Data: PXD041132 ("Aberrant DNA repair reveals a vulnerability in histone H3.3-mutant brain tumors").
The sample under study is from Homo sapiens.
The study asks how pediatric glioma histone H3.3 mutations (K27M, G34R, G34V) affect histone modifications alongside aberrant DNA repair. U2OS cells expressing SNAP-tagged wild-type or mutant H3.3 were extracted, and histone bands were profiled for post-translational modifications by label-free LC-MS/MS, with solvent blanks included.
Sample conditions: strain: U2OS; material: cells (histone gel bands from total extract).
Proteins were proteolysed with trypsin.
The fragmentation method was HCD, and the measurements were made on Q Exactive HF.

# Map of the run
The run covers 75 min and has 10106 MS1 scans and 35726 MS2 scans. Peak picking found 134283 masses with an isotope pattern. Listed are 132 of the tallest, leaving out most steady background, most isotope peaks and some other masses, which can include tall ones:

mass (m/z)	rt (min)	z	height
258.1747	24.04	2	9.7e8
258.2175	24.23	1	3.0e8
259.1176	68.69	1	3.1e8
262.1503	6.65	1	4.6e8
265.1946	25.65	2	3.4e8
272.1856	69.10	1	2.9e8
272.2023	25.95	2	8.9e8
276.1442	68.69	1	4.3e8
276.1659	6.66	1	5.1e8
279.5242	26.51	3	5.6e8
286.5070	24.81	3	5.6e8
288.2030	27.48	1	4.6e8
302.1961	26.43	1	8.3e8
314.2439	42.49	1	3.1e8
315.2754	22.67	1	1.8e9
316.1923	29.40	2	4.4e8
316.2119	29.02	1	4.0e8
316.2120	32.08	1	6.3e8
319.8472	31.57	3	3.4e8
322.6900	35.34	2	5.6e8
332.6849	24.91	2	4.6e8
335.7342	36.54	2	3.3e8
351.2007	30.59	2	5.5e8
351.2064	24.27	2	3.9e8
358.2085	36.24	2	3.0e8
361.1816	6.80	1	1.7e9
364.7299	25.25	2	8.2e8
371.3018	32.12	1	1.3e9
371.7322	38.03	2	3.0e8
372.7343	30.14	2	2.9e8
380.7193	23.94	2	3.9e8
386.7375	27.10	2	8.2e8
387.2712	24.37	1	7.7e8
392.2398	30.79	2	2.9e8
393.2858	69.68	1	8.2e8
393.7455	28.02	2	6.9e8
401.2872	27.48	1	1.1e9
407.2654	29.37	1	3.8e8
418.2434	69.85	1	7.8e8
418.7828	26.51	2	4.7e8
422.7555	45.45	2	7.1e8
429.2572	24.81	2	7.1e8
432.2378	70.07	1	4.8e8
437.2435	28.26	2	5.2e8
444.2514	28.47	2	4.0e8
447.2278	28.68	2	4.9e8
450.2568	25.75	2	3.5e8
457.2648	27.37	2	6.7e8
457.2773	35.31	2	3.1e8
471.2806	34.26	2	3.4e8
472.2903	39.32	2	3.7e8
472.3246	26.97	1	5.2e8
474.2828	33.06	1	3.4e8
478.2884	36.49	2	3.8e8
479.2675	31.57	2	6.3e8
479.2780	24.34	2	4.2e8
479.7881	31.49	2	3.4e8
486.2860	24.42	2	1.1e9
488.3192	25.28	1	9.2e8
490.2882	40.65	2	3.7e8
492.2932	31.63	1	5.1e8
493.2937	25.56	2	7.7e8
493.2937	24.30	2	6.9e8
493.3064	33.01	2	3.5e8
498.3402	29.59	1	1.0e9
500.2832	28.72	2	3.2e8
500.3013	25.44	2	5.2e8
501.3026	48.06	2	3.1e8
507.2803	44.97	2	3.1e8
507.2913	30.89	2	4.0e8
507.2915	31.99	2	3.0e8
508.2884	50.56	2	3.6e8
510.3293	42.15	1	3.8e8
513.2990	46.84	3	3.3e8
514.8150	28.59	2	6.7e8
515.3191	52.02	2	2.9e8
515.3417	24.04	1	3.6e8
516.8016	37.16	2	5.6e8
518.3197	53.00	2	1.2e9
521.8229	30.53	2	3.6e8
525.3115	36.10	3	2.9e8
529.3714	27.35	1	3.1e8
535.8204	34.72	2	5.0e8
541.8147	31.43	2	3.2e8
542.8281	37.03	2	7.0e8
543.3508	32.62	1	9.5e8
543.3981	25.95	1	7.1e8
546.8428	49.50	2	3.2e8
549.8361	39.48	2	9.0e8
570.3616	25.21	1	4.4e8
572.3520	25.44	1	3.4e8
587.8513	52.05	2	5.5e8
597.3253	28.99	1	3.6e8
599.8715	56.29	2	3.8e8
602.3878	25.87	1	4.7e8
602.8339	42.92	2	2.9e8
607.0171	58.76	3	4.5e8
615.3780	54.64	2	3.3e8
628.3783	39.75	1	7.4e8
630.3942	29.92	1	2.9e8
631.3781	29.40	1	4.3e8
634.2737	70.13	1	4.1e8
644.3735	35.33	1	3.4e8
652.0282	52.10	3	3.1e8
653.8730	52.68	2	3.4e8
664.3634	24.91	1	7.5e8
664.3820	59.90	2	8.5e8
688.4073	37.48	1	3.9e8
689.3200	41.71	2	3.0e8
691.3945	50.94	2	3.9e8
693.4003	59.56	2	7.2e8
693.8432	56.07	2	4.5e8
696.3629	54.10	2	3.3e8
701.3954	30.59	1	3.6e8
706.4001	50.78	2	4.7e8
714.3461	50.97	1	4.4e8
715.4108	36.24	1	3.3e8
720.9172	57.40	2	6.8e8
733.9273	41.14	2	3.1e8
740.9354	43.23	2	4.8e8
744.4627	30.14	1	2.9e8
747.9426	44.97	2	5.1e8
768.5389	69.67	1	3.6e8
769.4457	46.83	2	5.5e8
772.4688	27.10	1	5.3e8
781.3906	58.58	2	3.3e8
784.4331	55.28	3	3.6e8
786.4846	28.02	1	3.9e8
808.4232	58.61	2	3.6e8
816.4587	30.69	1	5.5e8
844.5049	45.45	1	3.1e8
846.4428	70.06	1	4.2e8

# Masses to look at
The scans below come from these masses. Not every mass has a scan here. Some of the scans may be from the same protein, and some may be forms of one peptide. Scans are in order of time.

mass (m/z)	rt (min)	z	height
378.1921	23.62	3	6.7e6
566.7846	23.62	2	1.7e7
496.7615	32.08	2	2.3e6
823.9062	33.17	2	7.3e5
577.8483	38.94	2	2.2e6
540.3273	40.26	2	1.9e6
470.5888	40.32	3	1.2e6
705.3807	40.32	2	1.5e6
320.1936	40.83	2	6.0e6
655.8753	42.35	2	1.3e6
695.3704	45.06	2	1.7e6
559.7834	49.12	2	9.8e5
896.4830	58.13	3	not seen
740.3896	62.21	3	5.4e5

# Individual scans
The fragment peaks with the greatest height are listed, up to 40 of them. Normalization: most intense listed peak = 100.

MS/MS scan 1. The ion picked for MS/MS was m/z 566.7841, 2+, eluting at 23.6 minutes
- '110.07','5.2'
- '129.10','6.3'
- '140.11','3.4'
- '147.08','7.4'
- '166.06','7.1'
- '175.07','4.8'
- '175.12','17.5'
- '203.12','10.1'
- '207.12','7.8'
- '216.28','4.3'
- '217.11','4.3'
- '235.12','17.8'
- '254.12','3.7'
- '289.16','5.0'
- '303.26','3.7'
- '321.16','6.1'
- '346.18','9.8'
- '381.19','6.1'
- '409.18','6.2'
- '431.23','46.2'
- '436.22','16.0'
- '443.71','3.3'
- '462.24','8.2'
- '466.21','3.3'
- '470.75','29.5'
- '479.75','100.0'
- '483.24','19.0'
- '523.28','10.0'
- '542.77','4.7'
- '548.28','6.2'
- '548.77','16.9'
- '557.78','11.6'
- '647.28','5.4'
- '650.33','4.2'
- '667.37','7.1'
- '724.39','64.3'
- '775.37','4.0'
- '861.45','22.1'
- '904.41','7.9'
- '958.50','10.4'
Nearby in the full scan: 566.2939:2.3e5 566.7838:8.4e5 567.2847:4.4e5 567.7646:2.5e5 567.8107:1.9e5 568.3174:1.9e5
Peak annotations: {"y1": 175.12, "y2": 289.16, "y3": 346.18, "y4": 483.24, "y5": 667.37, "y6": 724.39, "y7": 861.45, "y7^2+": 431.23, "y8": 958.50, "y8^2+": 479.75, "b2": 175.07, "b4": 409.18, "b5": 466.21, "b6": 650.33, "b3-H2O": 254.12, "a2": 147.08, "a4": 381.19, "precursor-H2O^2+": 557.78, "int. PH-CO": 207.12, "int. PH": 235.12, "imm. H": 110.07}
Peptide call: SSPHGK(+56.03)HGNR
Confidence in the match: 90%
Not ruled out: none

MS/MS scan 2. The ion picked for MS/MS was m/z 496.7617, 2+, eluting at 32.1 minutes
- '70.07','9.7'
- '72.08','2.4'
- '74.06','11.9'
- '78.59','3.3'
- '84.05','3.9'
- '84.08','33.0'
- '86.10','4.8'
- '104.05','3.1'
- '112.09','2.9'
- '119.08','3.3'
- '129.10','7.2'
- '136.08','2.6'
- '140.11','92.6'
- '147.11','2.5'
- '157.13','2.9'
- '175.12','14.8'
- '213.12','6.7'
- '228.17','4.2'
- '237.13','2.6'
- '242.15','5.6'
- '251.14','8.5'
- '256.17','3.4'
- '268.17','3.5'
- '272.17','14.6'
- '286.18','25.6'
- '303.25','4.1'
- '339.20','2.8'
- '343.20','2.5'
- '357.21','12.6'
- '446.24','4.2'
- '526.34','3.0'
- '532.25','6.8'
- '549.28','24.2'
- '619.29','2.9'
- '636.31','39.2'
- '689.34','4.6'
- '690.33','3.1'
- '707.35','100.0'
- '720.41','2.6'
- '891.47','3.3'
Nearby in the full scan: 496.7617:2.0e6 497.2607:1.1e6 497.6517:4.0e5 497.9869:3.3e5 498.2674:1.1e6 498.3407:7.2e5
Peak annotations: {"y1": 175.12, "y4": 549.28, "y5": 636.31, "y6": 707.35, "y7": 891.47, "y7^2+": 446.24, "b2": 286.18, "b3": 357.21, "y4-NH3": 532.25, "y6-H2O": 689.34, "y6-NH3": 690.33, "b2-H2O": 268.17, "b3-H2O": 339.20, "a1": 74.06, "int. K(+56.03)A-CO": 228.17, "int. K(+56.03)A": 256.17, "int. K(+56.03)AS": 343.20, "imm. P": 70.07, "imm. R-NH3": 112.09, "imm. Y": 136.08}
Peptide call: TK(+56.03)ASPYNR
Confidence in the match: 90%
Not ruled out: none

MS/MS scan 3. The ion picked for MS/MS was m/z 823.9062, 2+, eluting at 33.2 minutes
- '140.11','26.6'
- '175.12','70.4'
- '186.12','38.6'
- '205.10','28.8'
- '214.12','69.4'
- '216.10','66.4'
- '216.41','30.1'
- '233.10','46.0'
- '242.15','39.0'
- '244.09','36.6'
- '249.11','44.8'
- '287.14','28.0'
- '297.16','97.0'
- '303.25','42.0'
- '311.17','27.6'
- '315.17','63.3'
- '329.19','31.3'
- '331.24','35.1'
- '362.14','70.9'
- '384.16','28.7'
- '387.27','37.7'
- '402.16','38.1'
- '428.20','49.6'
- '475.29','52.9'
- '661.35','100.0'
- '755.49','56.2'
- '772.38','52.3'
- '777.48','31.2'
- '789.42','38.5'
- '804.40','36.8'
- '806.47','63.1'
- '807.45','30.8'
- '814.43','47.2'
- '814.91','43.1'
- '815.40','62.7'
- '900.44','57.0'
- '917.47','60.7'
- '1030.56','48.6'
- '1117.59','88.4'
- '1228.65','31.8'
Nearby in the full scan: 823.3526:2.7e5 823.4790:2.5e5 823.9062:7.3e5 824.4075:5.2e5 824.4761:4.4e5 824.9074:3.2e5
Peak annotations: {"y2": 331.24, "y4": 475.29, "y6": 661.35, "y7": 789.42, "y8": 917.47, "y9": 1030.56, "y10": 1117.59, "b3": 216.10, "b4": 287.14, "b5": 402.16, "y7-NH3": 772.38, "y8-NH3": 900.44, "b5-H2O": 384.16, "precursor-NH3^2+": 815.40, "int. LQ": 242.15, "int. DQ": 244.09, "int. QSL-H2O": 311.17, "int. QSL": 329.19}
Peptide call: TGGADQSLQQGEGSK(+56.03)K
Confidence in the match: 75%
Not ruled out: TGGADQSLQQGEGSKK(+56.03) (confidence 10%)

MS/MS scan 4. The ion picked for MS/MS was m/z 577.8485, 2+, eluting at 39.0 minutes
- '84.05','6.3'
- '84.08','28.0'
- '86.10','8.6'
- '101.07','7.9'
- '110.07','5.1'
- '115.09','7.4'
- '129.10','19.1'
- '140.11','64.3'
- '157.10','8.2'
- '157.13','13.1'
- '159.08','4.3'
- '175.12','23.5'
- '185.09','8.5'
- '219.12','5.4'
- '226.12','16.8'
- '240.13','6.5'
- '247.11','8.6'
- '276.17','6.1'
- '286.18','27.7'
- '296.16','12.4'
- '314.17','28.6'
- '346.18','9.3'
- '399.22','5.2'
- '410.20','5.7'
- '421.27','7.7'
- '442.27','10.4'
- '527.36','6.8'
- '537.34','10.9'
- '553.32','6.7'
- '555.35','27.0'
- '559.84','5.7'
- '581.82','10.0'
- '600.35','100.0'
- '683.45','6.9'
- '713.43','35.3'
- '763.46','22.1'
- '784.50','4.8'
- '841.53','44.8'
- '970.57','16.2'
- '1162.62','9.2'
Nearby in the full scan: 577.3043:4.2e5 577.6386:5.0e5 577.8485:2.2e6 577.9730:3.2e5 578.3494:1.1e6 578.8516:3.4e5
Peak annotations: {"y1": 175.12, "y2": 276.17, "y5": 600.35, "y6": 713.43, "y7": 841.53, "y7^2+": 421.27, "y8": 970.57, "b2": 314.17, "b3": 442.27, "b4": 555.35, "b2-H2O": 296.16, "b4-H2O": 537.34, "a1": 157.13, "a2": 286.18, "a4": 527.36, "int. PQ": 226.12, "imm. E-H2O": 84.05, "imm. K-NH3": 84.08, "imm. L/I": 86.10, "imm. Q": 101.07}
Peptide call: K(+56.03)EKLPQVTR
Confidence in the match: 75%
Not ruled out: (+56.03)-KEKLPQVTR (confidence 10%)

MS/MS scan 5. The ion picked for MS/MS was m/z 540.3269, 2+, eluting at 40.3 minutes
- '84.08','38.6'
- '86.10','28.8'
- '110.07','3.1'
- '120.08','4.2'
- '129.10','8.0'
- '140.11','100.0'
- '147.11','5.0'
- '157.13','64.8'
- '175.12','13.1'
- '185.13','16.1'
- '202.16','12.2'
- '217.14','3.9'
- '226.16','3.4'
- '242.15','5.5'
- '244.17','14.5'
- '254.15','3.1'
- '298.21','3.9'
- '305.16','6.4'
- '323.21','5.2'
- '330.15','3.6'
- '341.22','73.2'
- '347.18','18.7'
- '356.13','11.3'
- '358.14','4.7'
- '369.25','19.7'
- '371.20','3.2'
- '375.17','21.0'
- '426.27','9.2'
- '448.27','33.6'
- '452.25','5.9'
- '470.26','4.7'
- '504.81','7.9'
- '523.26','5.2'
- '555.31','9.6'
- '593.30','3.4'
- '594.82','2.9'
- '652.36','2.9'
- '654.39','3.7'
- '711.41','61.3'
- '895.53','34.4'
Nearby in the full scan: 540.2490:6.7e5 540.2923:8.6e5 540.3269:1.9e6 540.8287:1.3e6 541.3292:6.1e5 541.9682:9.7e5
Peak annotations: {"y1": 147.11, "y2": 244.17, "y3": 341.22, "y4": 470.26, "y5": 654.39, "y6": 711.41, "y7": 895.53, "y7^2+": 448.27, "y8^2+": 504.81, "b2": 185.13, "b3": 369.25, "b4": 426.27, "y1-H2O": 129.10, "y2-H2O": 226.16, "y3-H2O": 323.21, "y4-H2O": 452.25, "a2": 157.13, "int. K(+56.03)G": 242.15, "int. LK(+56.03)": 298.21, "int. GK(+56.03)E": 371.20, "int. K(+56.03)GK(+56.03)E": 555.31, "imm. K-NH3": 84.08, "imm. L/I": 86.10}
Peptide call: ALK(+56.03)GK(+56.03)EPPK
Confidence in the match: 90%
Not ruled out: none

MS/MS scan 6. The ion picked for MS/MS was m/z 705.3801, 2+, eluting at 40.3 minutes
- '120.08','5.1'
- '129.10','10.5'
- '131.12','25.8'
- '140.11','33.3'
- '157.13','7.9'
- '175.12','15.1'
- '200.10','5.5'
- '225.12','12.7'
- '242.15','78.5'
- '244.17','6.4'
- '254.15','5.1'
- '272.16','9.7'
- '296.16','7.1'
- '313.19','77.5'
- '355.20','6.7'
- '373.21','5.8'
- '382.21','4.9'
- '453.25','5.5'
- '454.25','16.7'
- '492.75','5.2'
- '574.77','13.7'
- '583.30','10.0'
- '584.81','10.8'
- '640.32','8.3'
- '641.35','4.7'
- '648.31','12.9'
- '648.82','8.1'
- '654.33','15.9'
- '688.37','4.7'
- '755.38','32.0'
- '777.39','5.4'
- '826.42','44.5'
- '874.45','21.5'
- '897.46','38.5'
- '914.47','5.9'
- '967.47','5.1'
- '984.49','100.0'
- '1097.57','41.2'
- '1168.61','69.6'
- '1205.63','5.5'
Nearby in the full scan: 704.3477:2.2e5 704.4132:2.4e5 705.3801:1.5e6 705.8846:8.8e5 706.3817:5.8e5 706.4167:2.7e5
Peak annotations: {"y1": 175.12, "y4": 454.25, "y5": 583.30, "y6": 654.33, "y7": 755.38, "y8": 826.42, "y9": 897.46, "y10": 984.49, "y10^2+": 492.75, "y11": 1097.57, "y12": 1168.61, "y12^2+": 584.81, "b2": 242.15, "b3": 313.19, "y10-NH3": 967.47, "y13-NH3^2+": 640.32, "b2-NH3": 225.12, "b3-NH3": 296.16, "int. QA": 200.10, "int. ALS-H2O": 254.15, "int. ALS": 272.16}
Peptide call: LQALSAATAEHAAR
Confidence in the match: 99%
Not ruled out: none

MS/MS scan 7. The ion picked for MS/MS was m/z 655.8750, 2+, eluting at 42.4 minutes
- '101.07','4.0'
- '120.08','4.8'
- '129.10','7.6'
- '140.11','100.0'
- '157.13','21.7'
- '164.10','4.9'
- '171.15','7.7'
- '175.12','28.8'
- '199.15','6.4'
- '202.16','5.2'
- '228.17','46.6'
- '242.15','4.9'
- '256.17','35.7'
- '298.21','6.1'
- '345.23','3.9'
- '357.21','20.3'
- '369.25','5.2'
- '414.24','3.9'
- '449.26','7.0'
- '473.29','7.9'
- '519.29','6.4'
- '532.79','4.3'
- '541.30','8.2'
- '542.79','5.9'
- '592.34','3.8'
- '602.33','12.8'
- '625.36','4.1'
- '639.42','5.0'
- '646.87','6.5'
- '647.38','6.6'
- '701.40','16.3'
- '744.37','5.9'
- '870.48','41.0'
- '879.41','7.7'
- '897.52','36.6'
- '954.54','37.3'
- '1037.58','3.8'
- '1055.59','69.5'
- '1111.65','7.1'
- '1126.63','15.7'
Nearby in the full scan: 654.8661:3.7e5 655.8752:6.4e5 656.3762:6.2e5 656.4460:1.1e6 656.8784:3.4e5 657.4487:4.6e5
Peak annotations: {"y1": 175.12, "y3": 345.23, "y4": 473.29, "y5": 602.33, "y6": 701.40, "y8": 897.52, "y8^2+": 449.26, "y9": 954.54, "y10": 1055.59, "y11": 1126.63, "b2": 256.17, "b3": 357.21, "b4": 414.24, "b10^2+": 519.29, "a1": 157.13, "a2": 228.17, "precursor-H2O^2+": 646.87, "int. VV-CO": 171.15, "int. VV": 199.15, "imm. Q": 101.07, "precursor-H2O^2+ isotope": 647.38}
Peptide call: K(+56.03)ATGPVVEQAVR
Confidence in the match: 90%
Not ruled out: none

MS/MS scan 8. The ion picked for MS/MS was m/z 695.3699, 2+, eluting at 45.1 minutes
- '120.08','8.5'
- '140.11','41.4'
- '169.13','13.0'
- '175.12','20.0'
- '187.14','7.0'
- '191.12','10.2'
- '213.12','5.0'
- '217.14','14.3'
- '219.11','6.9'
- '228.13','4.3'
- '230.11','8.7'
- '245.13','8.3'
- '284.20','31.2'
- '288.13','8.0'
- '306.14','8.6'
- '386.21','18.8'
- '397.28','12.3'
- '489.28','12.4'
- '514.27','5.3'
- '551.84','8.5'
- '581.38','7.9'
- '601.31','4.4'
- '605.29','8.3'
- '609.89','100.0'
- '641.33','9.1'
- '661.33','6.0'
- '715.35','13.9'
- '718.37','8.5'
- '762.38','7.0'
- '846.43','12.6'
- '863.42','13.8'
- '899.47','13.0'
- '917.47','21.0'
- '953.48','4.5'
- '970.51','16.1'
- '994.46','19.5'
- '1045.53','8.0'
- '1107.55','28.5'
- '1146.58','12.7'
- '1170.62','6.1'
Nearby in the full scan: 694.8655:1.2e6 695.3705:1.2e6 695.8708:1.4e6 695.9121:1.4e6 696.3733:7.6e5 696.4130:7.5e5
Peak annotations: {"y1": 175.12, "y3": 386.21, "y4": 514.27, "y5": 601.31, "y6": 715.35, "y7": 899.47, "y8": 970.51, "y10": 1170.62, "b2": 219.11, "b3": 306.14, "y8-NH3": 953.48, "b3-H2O": 288.13, "a2": 191.12, "imm. F": 120.08}
Peptide call: AFSLAK(+56.03)NSQPNR as its M+1 isotope
Confidence in the match: 90%
Not ruled out: none

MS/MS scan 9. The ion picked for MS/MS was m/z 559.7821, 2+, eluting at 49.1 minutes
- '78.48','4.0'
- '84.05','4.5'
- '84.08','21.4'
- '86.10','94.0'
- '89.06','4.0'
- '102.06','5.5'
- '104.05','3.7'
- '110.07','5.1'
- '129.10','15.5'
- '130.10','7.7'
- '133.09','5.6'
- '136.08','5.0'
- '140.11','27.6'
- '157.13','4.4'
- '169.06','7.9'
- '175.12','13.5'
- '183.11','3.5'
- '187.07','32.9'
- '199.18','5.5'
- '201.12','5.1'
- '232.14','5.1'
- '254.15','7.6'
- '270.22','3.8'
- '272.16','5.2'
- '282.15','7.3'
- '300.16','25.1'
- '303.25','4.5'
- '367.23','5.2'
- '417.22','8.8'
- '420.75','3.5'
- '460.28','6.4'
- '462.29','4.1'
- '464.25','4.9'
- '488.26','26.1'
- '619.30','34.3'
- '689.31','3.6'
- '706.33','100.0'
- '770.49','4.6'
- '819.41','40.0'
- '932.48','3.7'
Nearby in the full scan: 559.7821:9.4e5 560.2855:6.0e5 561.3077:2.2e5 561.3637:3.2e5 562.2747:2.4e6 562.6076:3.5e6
Peak annotations: {"y1": 175.12, "y2": 232.14, "y4": 417.22, "y5": 488.26, "y6": 619.30, "y7": 706.33, "y8": 819.41, "b2": 187.07, "b3": 300.16, "y7-NH3": 689.31, "b2-H2O": 169.06, "b3-H2O": 282.15, "a1": 102.06, "a3": 272.16, "int. LS-H2O": 183.11, "int. LS": 201.12, "imm. E-H2O": 84.05, "imm. L/I": 86.10, "imm. M": 104.05}
Peptide call: EGLLSMANAGR
Confidence in the match: 90%
Not ruled out: none

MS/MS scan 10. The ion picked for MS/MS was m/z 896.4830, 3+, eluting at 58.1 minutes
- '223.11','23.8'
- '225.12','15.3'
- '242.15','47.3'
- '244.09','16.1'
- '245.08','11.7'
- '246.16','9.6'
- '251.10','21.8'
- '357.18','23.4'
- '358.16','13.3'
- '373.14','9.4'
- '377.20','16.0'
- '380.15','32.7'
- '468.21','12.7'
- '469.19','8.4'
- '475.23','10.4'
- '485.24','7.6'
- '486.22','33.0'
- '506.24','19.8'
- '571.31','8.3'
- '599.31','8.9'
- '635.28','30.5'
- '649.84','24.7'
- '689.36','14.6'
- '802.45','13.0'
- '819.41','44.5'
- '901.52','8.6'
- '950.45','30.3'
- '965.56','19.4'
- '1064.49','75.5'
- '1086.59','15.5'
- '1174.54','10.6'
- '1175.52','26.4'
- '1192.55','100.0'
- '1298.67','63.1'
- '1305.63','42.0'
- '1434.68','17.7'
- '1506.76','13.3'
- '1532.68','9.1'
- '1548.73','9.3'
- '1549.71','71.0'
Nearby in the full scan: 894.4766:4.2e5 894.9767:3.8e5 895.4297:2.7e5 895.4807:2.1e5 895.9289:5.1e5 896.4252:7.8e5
Peak annotations: {"y9": 965.56}
Peptide call: K(+56.03)LKDDQTLDFYGIQPGSTVHVLR as its M+1 isotope
Confidence in the match: 35%
Not ruled out: another sequence or form (confidence 65%)

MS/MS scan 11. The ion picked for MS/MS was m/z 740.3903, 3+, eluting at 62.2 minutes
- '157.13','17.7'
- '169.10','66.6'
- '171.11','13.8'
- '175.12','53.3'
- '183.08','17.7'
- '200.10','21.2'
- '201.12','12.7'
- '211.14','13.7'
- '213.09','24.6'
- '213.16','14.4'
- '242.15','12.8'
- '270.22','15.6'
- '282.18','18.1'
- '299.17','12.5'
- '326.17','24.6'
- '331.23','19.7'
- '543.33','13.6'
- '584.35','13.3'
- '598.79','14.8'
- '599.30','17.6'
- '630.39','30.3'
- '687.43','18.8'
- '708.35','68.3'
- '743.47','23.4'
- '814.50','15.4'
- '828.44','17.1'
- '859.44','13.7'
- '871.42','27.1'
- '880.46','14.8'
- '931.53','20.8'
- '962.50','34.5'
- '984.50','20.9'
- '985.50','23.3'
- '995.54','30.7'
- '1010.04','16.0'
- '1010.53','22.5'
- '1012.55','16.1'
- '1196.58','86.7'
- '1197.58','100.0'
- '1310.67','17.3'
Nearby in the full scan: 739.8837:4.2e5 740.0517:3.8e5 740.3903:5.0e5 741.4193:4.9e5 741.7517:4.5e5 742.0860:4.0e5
Peak annotations: {"y2": 331.23, "y5": 630.39, "y6": 743.47, "y7": 814.50, "y17^2+": 1010.04, "b2": 200.10, "b2-NH3": 183.08, "y17^2+ isotope": 1010.53}
Peptide call: AQGWQGLKEYDQALADLK(+56.03)K as its M+1 isotope
Confidence in the match: 35%
Not ruled out: AQGWQGLKEYDQALADLKK(+56.03) as its M+1 isotope (confidence 5%); another sequence or form (confidence 60%)

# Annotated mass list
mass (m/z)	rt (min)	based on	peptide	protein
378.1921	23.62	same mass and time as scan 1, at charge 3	SSPHGK(+56.03)HGNR	CRKL
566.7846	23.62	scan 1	SSPHGK(+56.03)HGNR	CRKL
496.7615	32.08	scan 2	TK(+56.03)ASPYNR	CDK9
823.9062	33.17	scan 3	TGGADQSLQQGEGSK(+56.03)K (site uncertain)	SRP19
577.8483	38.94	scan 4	K(+56.03)EKLPQVTR (site uncertain)	ACTL6A
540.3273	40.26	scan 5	ALK(+56.03)GK(+56.03)EPPK	HNRNPDL
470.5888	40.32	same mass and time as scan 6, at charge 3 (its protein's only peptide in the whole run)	LQALSAATAEHAAR	RASSF7 (rests on one peptide)
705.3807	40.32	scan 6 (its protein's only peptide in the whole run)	LQALSAATAEHAAR	RASSF7 (rests on one peptide)
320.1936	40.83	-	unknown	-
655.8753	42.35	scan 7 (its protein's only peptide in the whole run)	K(+56.03)ATGPVVEQAVR	DDX56 (rests on one peptide)
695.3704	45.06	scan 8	AFSLAK(+56.03)NSQPNR as its M+1 isotope	CDK9
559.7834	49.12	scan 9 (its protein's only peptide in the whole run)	EGLLSMANAGR	PPID (rests on one peptide)
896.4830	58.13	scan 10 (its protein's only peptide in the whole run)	K(+56.03)LKDDQTLDFYGIQPGSTVHVLR as its M+1 isotope (only a guess)	UBL7, if the peptide is right (rests on one peptide)
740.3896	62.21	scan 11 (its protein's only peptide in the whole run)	AQGWQGLKEYDQALADLK(+56.03)K as its M+1 isotope (only a guess)	PPID, if the peptide is right (rests on one peptide)

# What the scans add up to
- Scans 2 and 8: 2 peptides of Cyclin-dependent kinase 9 (CDK9, P50750). These scans cover residues 87-94 and 173-184 of its 372 residues.